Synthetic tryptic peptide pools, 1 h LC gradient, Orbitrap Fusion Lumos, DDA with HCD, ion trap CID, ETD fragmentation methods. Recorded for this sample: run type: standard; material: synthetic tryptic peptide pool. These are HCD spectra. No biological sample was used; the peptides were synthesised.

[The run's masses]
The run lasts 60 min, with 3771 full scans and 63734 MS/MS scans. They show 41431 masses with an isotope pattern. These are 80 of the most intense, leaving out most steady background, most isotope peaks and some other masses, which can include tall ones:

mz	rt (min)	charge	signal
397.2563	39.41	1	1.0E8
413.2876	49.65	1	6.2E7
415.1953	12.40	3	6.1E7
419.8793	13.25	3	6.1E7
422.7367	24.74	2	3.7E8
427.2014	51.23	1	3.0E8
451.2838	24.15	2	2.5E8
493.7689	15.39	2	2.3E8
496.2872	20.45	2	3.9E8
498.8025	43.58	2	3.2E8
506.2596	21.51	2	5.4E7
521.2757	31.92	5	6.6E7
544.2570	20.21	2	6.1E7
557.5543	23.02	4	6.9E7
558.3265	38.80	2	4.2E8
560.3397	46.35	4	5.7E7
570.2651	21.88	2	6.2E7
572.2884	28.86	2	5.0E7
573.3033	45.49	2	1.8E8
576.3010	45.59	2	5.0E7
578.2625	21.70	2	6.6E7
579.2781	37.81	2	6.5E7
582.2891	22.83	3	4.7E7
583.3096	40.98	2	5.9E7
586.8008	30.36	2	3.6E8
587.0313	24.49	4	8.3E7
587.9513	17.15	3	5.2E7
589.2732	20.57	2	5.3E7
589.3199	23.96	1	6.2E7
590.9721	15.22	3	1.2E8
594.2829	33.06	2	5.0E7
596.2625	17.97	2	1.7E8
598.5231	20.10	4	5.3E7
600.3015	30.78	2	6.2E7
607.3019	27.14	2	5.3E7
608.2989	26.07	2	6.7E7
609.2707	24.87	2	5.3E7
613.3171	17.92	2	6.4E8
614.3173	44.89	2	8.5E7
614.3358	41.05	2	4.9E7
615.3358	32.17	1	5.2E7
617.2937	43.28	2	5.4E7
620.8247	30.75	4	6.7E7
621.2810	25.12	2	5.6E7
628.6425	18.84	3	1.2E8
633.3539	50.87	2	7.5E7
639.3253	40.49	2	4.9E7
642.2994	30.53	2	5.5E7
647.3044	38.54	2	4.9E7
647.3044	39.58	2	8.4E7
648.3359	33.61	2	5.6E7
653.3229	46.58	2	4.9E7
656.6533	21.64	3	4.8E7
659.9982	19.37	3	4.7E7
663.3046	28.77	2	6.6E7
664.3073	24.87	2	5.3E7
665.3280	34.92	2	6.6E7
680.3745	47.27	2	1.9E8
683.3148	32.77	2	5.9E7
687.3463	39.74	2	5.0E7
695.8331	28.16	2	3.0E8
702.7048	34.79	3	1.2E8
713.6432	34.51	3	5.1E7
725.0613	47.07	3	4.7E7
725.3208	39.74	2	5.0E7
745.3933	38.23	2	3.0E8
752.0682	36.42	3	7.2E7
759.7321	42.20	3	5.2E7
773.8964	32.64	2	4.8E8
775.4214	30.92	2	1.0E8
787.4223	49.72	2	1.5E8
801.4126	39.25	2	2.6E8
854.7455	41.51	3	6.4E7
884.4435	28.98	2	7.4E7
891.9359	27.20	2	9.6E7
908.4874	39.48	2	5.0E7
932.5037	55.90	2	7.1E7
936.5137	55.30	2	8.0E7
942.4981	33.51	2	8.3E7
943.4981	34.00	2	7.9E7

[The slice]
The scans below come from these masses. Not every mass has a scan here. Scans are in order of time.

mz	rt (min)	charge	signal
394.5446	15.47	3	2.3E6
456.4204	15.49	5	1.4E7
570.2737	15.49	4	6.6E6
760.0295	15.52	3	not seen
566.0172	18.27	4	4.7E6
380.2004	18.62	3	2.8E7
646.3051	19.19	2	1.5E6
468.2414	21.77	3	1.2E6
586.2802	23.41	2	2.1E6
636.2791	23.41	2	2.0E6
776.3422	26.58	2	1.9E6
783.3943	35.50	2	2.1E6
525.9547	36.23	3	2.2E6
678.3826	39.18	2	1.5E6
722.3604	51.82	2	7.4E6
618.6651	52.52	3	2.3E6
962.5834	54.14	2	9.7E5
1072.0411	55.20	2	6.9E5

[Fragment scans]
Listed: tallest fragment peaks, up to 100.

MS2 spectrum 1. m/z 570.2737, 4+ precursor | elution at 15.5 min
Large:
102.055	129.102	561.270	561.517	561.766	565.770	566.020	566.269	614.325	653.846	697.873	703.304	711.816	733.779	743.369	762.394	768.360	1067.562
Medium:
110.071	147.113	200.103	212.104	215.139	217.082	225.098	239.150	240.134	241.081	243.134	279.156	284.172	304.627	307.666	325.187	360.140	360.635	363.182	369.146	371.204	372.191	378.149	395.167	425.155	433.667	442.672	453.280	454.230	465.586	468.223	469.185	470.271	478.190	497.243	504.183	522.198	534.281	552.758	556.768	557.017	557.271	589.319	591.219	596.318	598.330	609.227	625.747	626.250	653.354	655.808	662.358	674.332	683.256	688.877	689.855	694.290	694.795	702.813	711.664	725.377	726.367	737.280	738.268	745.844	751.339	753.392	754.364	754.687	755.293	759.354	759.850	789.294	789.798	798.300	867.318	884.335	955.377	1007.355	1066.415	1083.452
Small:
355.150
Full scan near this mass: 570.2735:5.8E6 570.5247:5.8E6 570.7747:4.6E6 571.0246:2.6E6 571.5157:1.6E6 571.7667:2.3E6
Identified fragments:
  147.113 y1
  284.172 y2
  371.204 y3
  470.271 y4
  279.156 y5++
  614.325 y6
  307.666 y6++
  743.369 y7
  372.191 y7++
  1067.562 y10
  534.281 y10++
  598.330 y11++
  662.358 y12++
  697.873 y13++
  465.586 y13+++
  762.394 y14++
  674.332 y19+++
  395.167 b3
  626.250 b6
  755.293 b7
  378.149 b7++
  884.335 b8
  442.672 b8++
  955.377 b9
  478.190 b9++
  1083.452 b10
  711.816 b13++
  768.360 b14++
  129.102 y1-H2O
  596.318 y6-H2O
  363.182 y7-H2O++
  589.319 y11-H2O++
  653.354 y12-H2O++
  653.846 y12-NH3++
  688.877 y13-H2O++
  753.392 y14-H2O++
  241.081 b2-NH3
  522.198 b5-NH3
  609.227 b6-NH3
  304.627 b6-H2O++
  737.280 b7-H2O
  738.268 b7-NH3
  369.146 b7-H2O++
  867.318 b8-NH3
  433.667 b8-H2O++
  469.185 b9-H2O++
  1066.415 b10-NH3
  702.813 b13-H2O++
  703.304 b13-NH3++
  759.354 b14-H2O++
  759.850 b14-NH3++
  565.770 parent-H2O++++
  566.020 parent-NH3++++
  200.103 internal AQ
  212.104 internal PN
  215.139 internal LE-CO
  217.082 internal SE
  225.098 internal HS
  243.134 internal LE
  325.187 internal PNL
  453.280 internal KPNL
  454.230 internal PNLE
  102.055 Imm-E
  110.071 Imm-H
  566.269 parent-NH3++++ M+1
ID: QEHSGSEEAQKPNLEGSVSHK
Est. probability: 99%

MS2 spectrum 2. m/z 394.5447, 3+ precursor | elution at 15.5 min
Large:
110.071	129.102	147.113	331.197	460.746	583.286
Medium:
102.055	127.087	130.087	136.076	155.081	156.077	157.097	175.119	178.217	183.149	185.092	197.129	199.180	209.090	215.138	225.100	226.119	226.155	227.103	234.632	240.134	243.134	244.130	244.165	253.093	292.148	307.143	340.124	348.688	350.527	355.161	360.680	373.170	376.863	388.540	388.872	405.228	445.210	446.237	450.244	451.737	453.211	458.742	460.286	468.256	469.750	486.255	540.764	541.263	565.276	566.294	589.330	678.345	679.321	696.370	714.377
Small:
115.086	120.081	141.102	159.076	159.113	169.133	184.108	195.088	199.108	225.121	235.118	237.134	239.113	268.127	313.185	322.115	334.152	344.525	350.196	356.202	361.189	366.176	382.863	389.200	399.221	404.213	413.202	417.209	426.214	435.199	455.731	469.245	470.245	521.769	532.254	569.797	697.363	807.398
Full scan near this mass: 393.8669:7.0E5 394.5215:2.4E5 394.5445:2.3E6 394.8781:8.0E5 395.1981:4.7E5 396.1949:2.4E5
Identified fragments:
  147.113 y1
  244.165 y2
  331.197 y3
  468.256 y4
  234.632 y4++
  583.286 y5
  292.148 y5++
  696.370 y6
  348.688 y6++
  405.228 y7++
  356.202 y9+++
  244.130 b2
  373.170 b3
  486.255 b4
  714.377 b6
  426.214 b7++
  129.102 y1-H2O
  130.087 y1-NH3
  226.155 y2-H2O
  313.185 y3-H2O
  157.097 y3-H2O++
  450.244 y4-H2O
  565.276 y5-H2O
  678.345 y6-H2O
  460.746 y8-H2O++
  226.119 b2-H2O
  227.103 b2-NH3
  355.161 b3-H2O
  235.118 b4-NH3++
  417.209 b7-H2O++
  388.540 parent-H2O+++
  388.872 parent-NH3+++
  185.092 internal SP
  215.138 internal EL-CO
  225.100 internal HS
  225.121 internal EL-H2O
  243.134 internal EL
  253.093 internal DH
  322.115 internal DHS-H2O
  340.124 internal DHS
  366.176 internal IDH
  453.211 internal IDHS
  102.055 Imm-E
  110.071 Imm-H
  389.200 parent-NH3+++ M+1
  697.363 y6 M+1
ID: DKELIDHSPK
Est. probability: 99%

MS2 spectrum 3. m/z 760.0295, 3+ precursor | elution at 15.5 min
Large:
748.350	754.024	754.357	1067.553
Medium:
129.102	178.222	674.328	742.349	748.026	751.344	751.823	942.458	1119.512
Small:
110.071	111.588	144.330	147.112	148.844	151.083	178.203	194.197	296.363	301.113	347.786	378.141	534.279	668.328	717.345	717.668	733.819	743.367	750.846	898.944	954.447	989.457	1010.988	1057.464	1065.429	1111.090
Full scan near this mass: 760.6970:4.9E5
The same neutral mass as scan 1, in a different charge state and at about the same time. Recurring here: that scan's y1, y7, y10, y10++ and y19+++.
Identified fragments:
  147.112 y1
  743.367 y7
  1067.553 y10
  534.279 y10++
  898.944 y17++
  942.458 y18++
  1010.988 y19++
  674.328 y19+++
  717.345 y20+++
  954.447 b18++
  129.102 y1-H2O
  1065.429 b10-H2O
  989.457 b19-NH3++
  1057.464 b20-H2O++
  754.024 parent-H2O+++
  754.357 parent-NH3+++
  110.071 Imm-H
  717.668 y20+++ M+1
ID: QEHSGSEEAQKPNLEGSVSHK
Est. probability: 90%

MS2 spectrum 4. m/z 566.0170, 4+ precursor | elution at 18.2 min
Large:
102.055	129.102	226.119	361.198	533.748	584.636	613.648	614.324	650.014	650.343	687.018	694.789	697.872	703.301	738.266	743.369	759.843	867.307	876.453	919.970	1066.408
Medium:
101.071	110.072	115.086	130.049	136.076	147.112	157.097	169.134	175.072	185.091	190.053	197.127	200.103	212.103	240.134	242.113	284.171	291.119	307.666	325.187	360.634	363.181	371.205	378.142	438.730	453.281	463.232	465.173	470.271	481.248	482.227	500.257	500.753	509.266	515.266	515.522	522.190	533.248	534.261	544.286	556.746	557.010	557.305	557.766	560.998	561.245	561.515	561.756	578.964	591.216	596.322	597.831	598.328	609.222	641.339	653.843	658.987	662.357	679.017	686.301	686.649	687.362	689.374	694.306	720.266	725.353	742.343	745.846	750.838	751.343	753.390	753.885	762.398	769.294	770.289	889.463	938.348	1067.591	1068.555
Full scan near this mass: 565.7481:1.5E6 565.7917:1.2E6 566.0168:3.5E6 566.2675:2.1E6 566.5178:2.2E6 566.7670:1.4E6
Against scan 1, the neutral mass is about 17.03 Da lighter. Shared peaks include that scan's y4, y6, y6++, y7, y11++, y12++, y13++ and y14++. Shifted by that mass: scan 1's b3 to 378.142, b6 to 609.222, b7 to 738.266, b8 to 867.307, b9 to 938.348.
Identified fragments:
  147.112 y1
  284.171 y2
  371.205 y3
  470.271 y4
  557.305 y5
  614.324 y6
  307.666 y6++
  743.369 y7
  598.328 y11++
  662.357 y12++
  697.872 y13++
  762.398 y14++
  378.142 b3
  465.173 b4
  522.190 b5
  609.222 b6
  738.266 b7
  867.307 b8
  938.348 b9
  1066.408 b10
  703.301 b13++
  759.843 b14++
  129.102 y1-H2O
  596.322 y6-H2O
  725.353 y7-H2O
  363.181 y7-H2O++
  653.843 y12-NH3++
  753.390 y14-H2O++
  753.885 y14-NH3++
  591.216 b6-H2O
  720.266 b7-H2O
  360.634 b7-H2O++
  694.306 b13-H2O++
  694.789 b13-NH3++
  750.838 b14-H2O++
  751.343 b14-NH3++
  561.515 parent-H2O++++
  561.756 parent-NH3++++
  200.103 internal AQ
  212.103 internal PN
  325.187 internal PNL
  453.281 internal KPNL
  101.071 Imm-Q
  102.055 Imm-E
  110.072 Imm-H
ID: [-17.0265]-QEHSGSEEAQKPNLEGSVSHK
Est. probability: 99%

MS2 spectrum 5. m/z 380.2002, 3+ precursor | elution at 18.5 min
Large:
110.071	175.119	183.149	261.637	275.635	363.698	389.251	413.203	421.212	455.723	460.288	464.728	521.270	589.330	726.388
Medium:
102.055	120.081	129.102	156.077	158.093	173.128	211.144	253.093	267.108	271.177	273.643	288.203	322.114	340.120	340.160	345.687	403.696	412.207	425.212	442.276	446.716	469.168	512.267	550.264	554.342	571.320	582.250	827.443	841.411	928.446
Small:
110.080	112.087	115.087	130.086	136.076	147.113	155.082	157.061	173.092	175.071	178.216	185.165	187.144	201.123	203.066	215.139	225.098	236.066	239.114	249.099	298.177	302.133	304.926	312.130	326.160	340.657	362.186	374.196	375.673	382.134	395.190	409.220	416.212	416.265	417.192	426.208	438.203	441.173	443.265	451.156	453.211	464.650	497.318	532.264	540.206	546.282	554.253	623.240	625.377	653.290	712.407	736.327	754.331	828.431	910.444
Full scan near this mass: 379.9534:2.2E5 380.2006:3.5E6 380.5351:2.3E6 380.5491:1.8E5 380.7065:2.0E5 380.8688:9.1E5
Identified fragments:
  175.119 y1
  288.203 y2
  389.251 y3
  460.288 y4
  589.330 y5
  726.388 y6
  363.698 y6++
  841.411 y7
  421.212 y7++
  928.446 y8
  464.728 y8++
  521.270 y9++
  211.144 b2
  298.177 b3
  413.203 b4
  550.264 b5
  275.635 b5++
  340.160 b6++
  375.673 b7++
  158.093 y1-NH3
  271.177 y2-NH3
  442.276 y4-H2O
  443.265 y4-NH3
  571.320 y5-H2O
  412.207 y7-H2O++
  910.444 y8-H2O
  455.723 y8-H2O++
  512.267 y9-H2O++
  395.190 b4-H2O
  417.192 b8-H2O++
  183.149 a2
  374.196 parent-H2O+++
  155.082 internal AT-H2O
  173.092 internal AT
  173.128 internal IS-CO
  175.071 internal SD-CO
  187.144 internal TL-CO
  201.123 internal IS
  203.066 internal SD
  215.139 internal TL
  225.098 internal DH-CO
  239.114 internal HE-CO
  249.099 internal HE-H2O
  253.093 internal DH
  267.108 internal HE
  302.133 internal EAT
  322.114 internal SDH-H2O
  340.120 internal SDH
  382.134 internal DHE
  453.211 internal ISDH
  469.168 internal SDHE
  102.055 Imm-E
  110.071 Imm-H
  112.087 Imm-R-NH3
  340.657 b6++ M+1
ID: PISDHEATLR
Est. probability: 50%
Other possibilities: PLSDHEATLR, 50%

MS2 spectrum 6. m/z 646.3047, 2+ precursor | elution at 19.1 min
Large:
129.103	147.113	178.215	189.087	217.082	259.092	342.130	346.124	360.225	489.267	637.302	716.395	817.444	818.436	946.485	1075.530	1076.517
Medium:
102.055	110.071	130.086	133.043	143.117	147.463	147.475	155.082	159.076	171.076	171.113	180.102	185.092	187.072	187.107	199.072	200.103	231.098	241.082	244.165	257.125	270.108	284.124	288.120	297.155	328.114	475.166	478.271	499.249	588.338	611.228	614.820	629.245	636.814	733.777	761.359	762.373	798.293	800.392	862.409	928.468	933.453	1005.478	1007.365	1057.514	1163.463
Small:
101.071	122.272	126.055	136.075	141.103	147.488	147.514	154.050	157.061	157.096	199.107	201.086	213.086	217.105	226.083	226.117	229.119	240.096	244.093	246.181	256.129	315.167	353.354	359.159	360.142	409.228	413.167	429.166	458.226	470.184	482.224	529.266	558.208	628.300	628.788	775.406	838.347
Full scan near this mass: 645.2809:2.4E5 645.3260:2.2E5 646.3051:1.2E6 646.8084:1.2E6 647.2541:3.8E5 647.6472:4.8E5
Identified fragments:
  147.113 y1
  246.181 y2
  360.225 y3
  489.267 y4
  588.338 y5
  716.395 y7
  817.444 y8
  409.228 y8++
  946.485 y9
  1075.530 y10
  217.082 b2
  346.124 b3
  475.166 b4
  129.103 y1-H2O
  130.086 y1-NH3
  928.468 y9-H2O
  1057.514 y10-H2O
  529.266 y10-H2O++
  199.072 b2-H2O
  328.114 b3-H2O
  558.208 b5-H2O
  629.245 b6-H2O
  189.087 a2
  637.302 parent-H2O++
  157.096 internal GV
  213.086 internal ET-H2O
  226.083 internal EN-H2O
  229.119 internal VE
  231.098 internal ET
  241.082 internal EE-H2O
  244.093 internal EN
  259.092 internal EE
  342.130 internal EET-H2O
  359.159 internal ETAG
  360.142 internal EET
  102.055 Imm-E
  818.436 y8 M+1
  1076.517 y10 M+1
ID: SEEETAGVENVK
Est. probability: 99%

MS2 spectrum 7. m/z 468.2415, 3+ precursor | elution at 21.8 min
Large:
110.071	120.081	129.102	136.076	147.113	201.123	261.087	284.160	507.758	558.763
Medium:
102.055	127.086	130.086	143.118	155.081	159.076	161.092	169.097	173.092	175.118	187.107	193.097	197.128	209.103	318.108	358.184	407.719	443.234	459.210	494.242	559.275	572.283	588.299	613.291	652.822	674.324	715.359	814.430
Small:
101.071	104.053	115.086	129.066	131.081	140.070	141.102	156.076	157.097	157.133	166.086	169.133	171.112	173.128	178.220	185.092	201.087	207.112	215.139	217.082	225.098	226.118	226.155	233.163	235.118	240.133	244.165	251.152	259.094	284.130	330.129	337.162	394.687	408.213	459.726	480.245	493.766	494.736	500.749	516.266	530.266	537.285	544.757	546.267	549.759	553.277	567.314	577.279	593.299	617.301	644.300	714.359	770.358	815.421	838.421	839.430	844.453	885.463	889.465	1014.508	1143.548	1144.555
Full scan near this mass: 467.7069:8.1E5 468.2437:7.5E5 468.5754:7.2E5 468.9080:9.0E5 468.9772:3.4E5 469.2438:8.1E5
Identified fragments:
  161.092 y2
  209.103 b2
  337.162 b3
  715.359 b7
  358.184 b7++
  814.430 b8
  407.719 b8++
  885.463 b9
  443.234 b9++
  1014.508 b10
  507.758 b10++
  1143.548 b11
  572.283 b11++
  613.291 b12-NH3++
  330.129 internal AEE
  101.071 Imm-Q
  102.055 Imm-E
  110.071 Imm-H
  815.421 b8 M+1
  1144.555 b11 M+1
ID: AHQAHAVVAEEVAA
Est. probability: 99%

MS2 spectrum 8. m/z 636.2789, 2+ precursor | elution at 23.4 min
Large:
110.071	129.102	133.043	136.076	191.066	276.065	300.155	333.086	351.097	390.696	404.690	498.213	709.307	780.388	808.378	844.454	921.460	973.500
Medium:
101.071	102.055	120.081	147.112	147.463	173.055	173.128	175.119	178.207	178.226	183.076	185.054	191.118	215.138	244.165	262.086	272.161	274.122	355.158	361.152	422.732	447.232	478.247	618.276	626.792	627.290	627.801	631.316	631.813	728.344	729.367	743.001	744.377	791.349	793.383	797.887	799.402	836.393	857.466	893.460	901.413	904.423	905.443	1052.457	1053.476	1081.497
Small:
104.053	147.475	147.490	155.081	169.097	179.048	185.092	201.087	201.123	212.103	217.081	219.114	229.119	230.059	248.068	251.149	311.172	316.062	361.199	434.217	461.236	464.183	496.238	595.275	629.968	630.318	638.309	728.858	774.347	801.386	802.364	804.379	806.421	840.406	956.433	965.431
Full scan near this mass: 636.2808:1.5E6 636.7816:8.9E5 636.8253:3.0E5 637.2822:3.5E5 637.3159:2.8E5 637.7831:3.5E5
Identified fragments:
  191.066 y2
  351.097 y3
  464.183 y4
  774.347 y7
  262.086 b2
  361.152 b3
  498.213 b4
  595.275 b5
  709.307 b6
  355.158 b6++
  808.378 b7
  404.690 b7++
  921.460 b8
  461.236 b8++
  1081.497 b9
  173.055 y2-H2O
  333.086 y3-H2O
  434.217 b4-CH4SO
  744.377 b7-CH4SO
  791.349 b7-NH3
  857.466 b8-CH4SO
  904.423 b8-NH3
  780.388 a7
  893.460 a8
  212.103 internal PN
  248.068 internal C[+57.0215]D-CO
  274.122 internal IC[+57.0215]
  276.065 internal C[+57.0215]D
  311.172 internal PNV
  104.053 Imm-M
  110.071 Imm-H
  133.043 Imm-C(cam)
ID: NM[+15.9949]VHPNVIC[+57.0215]DG
Est. probability: 99%

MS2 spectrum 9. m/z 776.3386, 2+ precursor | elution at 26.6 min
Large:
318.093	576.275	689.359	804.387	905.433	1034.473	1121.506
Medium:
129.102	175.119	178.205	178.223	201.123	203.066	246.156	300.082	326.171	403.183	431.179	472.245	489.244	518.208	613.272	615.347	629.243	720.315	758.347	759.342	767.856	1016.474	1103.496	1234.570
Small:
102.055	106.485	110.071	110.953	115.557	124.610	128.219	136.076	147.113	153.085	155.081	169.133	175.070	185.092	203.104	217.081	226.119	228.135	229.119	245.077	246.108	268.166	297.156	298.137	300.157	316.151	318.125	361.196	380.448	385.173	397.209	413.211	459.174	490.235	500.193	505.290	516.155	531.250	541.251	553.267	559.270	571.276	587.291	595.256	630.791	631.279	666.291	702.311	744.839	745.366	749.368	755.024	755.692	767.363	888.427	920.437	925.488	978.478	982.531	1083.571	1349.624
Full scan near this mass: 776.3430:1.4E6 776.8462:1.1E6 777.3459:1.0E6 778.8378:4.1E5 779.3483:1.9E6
Identified fragments:
  175.119 y1
  246.156 y2
  489.244 y4
  576.275 y5
  689.359 y6
  804.387 y7
  905.433 y8
  1034.473 y9
  1121.506 y10
  1349.624 y12
  203.066 b2
  318.093 b3
  431.179 b4
  518.208 b5
  1016.474 y9-H2O
  1103.496 y10-H2O
  300.082 b3-H2O
  629.243 b6-H2O
  175.070 a2
  403.183 a4
  201.123 internal LS
  217.081 internal SE
  229.119 internal DL
  298.137 internal DLS-H2O
  316.151 internal DLS
  318.125 internal SET
  102.055 Imm-E
ID: SDDLSETDISNEAR
Est. probability: 90%

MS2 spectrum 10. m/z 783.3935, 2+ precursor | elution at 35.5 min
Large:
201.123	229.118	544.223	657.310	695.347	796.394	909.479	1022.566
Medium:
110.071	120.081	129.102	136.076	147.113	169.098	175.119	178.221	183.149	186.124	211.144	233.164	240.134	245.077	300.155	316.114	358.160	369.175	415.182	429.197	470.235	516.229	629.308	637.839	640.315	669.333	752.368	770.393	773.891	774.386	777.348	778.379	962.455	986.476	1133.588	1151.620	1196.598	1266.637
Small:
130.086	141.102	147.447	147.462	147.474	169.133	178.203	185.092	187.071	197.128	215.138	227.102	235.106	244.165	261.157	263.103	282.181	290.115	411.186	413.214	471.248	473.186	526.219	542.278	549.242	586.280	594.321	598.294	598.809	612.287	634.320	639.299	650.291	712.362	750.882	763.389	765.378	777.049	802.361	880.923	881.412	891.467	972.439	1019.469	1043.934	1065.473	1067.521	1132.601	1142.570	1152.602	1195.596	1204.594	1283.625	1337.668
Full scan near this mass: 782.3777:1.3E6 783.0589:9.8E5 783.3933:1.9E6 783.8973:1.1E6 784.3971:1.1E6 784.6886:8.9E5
Identified fragments:
  147.113 y1
  413.214 y3
  470.235 y4
  598.294 y5
  695.347 y6
  796.394 y7
  909.479 y8
  1022.566 y9
  1266.637 y11
  1337.668 y12
  669.333 y12++
  229.118 b2
  300.155 b3
  415.182 b4
  544.223 b5
  657.310 b6
  770.393 b7
  129.102 y1-H2O
  130.086 y1-NH3
  778.379 y7-H2O
  891.467 y8-H2O
  1133.588 y10-H2O
  526.219 b5-H2O
  639.299 b6-H2O
  201.123 a2
  516.229 a5
  629.308 a6
  774.386 parent-H2O++
  187.071 internal AD
  197.128 internal IT-H2O
  215.138 internal IT
  245.077 internal DE
  316.114 internal ADE
  358.160 internal DEL
  429.197 internal LADE
  471.248 internal DELI
  549.242 internal PQGHE
  110.071 Imm-H
ID: DLADELITPQGHEK
Est. probability: 99%

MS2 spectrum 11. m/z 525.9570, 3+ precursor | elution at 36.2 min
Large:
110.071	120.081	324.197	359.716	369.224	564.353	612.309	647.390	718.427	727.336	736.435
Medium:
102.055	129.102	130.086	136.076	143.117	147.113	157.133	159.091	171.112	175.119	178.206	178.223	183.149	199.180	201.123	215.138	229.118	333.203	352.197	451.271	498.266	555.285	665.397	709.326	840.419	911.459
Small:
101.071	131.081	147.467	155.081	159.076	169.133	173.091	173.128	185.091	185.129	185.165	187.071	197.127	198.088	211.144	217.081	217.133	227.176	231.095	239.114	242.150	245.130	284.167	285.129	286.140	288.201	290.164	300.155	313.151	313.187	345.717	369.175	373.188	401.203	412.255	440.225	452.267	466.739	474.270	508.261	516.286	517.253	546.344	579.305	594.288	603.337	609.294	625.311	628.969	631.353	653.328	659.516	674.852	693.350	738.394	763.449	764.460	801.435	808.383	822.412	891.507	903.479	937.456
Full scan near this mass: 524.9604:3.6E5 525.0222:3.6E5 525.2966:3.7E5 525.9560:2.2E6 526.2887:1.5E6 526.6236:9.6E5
Identified fragments:
  175.119 y1
  369.224 y3
  498.266 y4
  555.285 y5
  612.309 y6
  727.336 y7
  840.419 y8
  911.459 y9
  239.114 b2
  352.197 b3
  451.271 b4
  564.353 b5
  665.397 b6
  333.203 b6++
  736.435 b7
  709.326 y7-H2O
  822.412 y8-H2O
  217.133 b4-H2O++
  546.344 b5-H2O
  647.390 b6-H2O
  718.427 b7-H2O
  359.716 b7-H2O++
  155.081 internal TA-H2O
  157.133 internal AL-CO
  159.076 internal GE-CO
  173.091 internal TA
  185.129 internal AL
  187.071 internal GE
  197.127 internal TL-H2O
  201.123 internal LD-CO
  215.138 internal TL
  229.118 internal LD
  286.140 internal LDG
  300.155 internal ALD
  401.203 internal TALD
  102.055 Imm-E
  110.071 Imm-H
  452.267 b4 M+1
ID: HTLVLTALDGGEPPR
Est. probability: 99%

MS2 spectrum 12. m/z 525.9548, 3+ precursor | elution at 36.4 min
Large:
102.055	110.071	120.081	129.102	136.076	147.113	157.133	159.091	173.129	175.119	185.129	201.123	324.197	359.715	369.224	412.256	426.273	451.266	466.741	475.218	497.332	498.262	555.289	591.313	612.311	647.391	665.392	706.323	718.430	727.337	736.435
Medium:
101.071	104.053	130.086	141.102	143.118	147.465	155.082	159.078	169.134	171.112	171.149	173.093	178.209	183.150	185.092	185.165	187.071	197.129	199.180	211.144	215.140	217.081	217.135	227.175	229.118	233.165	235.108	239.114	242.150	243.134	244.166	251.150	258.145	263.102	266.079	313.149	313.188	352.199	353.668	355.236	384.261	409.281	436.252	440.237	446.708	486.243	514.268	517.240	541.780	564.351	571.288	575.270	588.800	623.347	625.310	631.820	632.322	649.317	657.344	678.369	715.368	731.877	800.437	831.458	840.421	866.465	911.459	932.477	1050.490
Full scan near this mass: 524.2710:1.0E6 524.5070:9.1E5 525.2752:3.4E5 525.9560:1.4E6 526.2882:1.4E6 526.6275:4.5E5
Same precursor as scan 11 and at about the same time. The peaks in common include scan 11's y1, y3, y4, y5, y6, y7, y8 and y9.
Identified fragments:
  175.119 y1
  369.224 y3
  498.262 y4
  555.289 y5
  612.311 y6
  727.337 y7
  840.421 y8
  911.459 y9
  239.114 b2
  352.199 b3
  451.266 b4
  564.351 b5
  665.392 b6
  736.435 b7
  647.391 b6-H2O
  718.430 b7-H2O
  359.715 b7-H2O++
  102.055 Imm-E
  110.071 Imm-H
ID: HTLVLTALDGGEPPR
Est. probability: 99%

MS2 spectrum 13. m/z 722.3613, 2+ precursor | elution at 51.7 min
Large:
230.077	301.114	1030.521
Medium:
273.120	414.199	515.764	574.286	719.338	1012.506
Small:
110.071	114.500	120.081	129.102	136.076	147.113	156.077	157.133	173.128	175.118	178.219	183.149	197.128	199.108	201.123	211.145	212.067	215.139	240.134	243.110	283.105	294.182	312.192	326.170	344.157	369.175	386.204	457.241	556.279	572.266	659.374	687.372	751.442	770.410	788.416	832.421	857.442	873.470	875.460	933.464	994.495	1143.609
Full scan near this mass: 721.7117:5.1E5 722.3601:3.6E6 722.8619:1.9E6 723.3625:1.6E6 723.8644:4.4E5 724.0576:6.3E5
Identified fragments:
  156.077 y1
  243.110 y2
  344.157 y3
  457.241 y4
  572.266 y5
  719.338 y6
  832.421 y7
  933.464 y8
  1030.521 y9
  515.764 y9++
  1143.609 y10
  230.077 b2
  301.114 b3
  414.199 b4
  1012.506 y9-H2O
  212.067 b2-H2O
  283.105 b3-H2O
  273.120 a3
  386.204 a4
  183.149 internal IP-CO
  197.128 internal TI-H2O
  199.108 internal PT
  211.145 internal IP
  215.139 internal TI
  294.182 internal IPT-H2O
  312.192 internal IPT
  574.286 internal PTIFD
  687.372 internal PTIFDL
  110.071 Imm-H
  120.081 Imm-F
ID: DNAIPTIFDLTSH
Est. probability: 99%

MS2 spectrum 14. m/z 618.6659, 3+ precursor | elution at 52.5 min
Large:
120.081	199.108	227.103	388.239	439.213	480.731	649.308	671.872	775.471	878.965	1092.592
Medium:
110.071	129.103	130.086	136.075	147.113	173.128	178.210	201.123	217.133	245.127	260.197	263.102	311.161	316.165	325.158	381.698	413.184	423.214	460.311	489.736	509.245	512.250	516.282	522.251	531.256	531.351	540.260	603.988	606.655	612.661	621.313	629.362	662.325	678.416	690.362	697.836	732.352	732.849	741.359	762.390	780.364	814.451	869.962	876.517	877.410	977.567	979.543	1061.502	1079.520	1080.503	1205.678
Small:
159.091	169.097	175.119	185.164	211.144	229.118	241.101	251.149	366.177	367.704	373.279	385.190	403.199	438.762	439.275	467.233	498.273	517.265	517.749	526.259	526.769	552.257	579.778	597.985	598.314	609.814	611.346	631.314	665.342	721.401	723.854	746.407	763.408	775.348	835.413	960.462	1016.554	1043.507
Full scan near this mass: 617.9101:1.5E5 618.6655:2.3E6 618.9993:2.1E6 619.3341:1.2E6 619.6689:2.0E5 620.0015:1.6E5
Identified fragments:
  147.113 y1
  260.197 y2
  373.279 y3
  460.311 y4
  531.351 y5
  678.416 y6
  775.471 y7
  388.239 y7++
  876.517 y8
  438.762 y8++
  977.567 y9
  1092.592 y10
  1205.678 y11
  671.872 y12++
  721.401 y13++
  814.451 y14++
  878.965 y15++
  227.103 b2
  413.184 b3
  512.250 b4
  649.308 b5
  325.158 b5++
  762.390 b6
  381.698 b6++
  877.410 b7
  439.213 b7++
  489.736 b8++
  1079.520 b9
  540.260 b9++
  662.325 b11++
  697.836 b12++
  741.359 b13++
  129.103 y1-H2O
  130.086 y1-NH3
  869.962 y15-H2O++
  960.462 b8-H2O
  480.731 b8-H2O++
  1061.502 b9-H2O
  531.256 b9-H2O++
  579.778 b10-H2O++
  732.352 b13-H2O++
  199.108 a2
  385.190 a3
  621.313 a5
  612.661 parent-H2O+++
  173.128 internal SL-CO
  201.123 internal SL
  217.133 internal PF-CO
  229.118 internal ID
  245.127 internal PF
  251.149 internal HI
  316.165 internal PFA
  366.177 internal HID
  403.199 internal PFAS
  423.214 internal WVH
  516.282 internal PFASL
  552.257 internal EWVH
  629.362 internal PFASLL
  110.071 Imm-H
  120.081 Imm-F
  159.091 Imm-W
  732.849 b13-H2O++ M+1
ID: PEWVHIDTTPFASLLK
Est. probability: 99%

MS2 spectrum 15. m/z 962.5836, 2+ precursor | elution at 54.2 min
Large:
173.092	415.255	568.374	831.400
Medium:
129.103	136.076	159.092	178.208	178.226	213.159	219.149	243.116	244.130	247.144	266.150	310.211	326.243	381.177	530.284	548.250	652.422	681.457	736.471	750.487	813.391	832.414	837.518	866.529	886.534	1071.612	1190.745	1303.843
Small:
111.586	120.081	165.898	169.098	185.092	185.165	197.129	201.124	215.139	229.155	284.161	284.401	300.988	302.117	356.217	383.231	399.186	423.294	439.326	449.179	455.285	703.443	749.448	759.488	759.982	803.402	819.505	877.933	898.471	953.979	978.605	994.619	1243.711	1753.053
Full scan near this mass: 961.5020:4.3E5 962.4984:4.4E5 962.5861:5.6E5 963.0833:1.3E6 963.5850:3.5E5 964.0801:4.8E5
Identified fragments:
  173.092 y2
  244.130 y3
  1243.711 y12
  213.159 b2
  326.243 b3
  439.326 b4
  568.374 b5
  681.457 b6
  866.529 b8
  994.619 b9
  1190.745 b11
  1303.843 b12
  652.422 b12++
  759.488 b14++
  750.487 b14-H2O++
  185.165 a2
  169.098 internal AP
  197.129 internal PV
  215.139 internal LT
  310.211 internal PVI
  356.217 internal ILE
  423.294 internal PVIL
  455.285 internal VILE
  136.076 Imm-Y
  759.982 b14++ M+1
ID: LVILEIGQKPVILTYAPG
Est. probability: 99%

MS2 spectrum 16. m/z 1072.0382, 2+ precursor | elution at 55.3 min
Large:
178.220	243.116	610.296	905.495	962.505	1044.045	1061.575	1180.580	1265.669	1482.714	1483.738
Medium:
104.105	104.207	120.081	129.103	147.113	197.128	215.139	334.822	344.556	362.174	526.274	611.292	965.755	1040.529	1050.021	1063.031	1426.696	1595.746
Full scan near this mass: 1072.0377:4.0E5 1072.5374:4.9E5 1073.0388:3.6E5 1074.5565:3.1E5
Identified fragments:
  147.113 y1
  610.296 y5
  905.495 y8
  962.505 y9
  1061.575 y10
  1265.669 y12
  1482.714 y14
  215.139 b2
  362.174 b3
  129.103 y1-H2O
  197.128 b2-H2O
  1063.031 parent-H2O++
  120.081 Imm-F
  611.292 y5 M+1
  1483.738 y14 M+1
ID: LTM[+15.9949]VSLGC[+57.0215]GFVGPVVGGWYK
Est. probability: 99%

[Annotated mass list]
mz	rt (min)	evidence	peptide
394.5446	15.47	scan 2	DKELIDHSPK
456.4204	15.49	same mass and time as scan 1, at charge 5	QEHSGSEEAQKPNLEGSVSHK
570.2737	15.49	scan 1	QEHSGSEEAQKPNLEGSVSHK
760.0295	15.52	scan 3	QEHSGSEEAQKPNLEGSVSHK
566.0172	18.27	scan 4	[-17.0265]-QEHSGSEEAQKPNLEGSVSHK
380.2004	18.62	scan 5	PISDHEATLR (I or L uncertain)
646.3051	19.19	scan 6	SEEETAGVENVK
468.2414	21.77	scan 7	AHQAHAVVAEEVAA
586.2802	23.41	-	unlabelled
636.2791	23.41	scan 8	NM[+15.9949]VHPNVIC[+57.0215]DG
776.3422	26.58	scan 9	SDDLSETDISNEAR
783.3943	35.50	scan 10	DLADELITPQGHEK
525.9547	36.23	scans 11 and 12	HTLVLTALDGGEPPR
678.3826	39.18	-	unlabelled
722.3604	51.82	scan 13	DNAIPTIFDLTSH
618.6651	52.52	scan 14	PEWVHIDTTPFASLLK
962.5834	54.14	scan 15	LVILEIGQKPVILTYAPG
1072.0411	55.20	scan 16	LTM[+15.9949]VSLGC[+57.0215]GFVGPVVGGWYK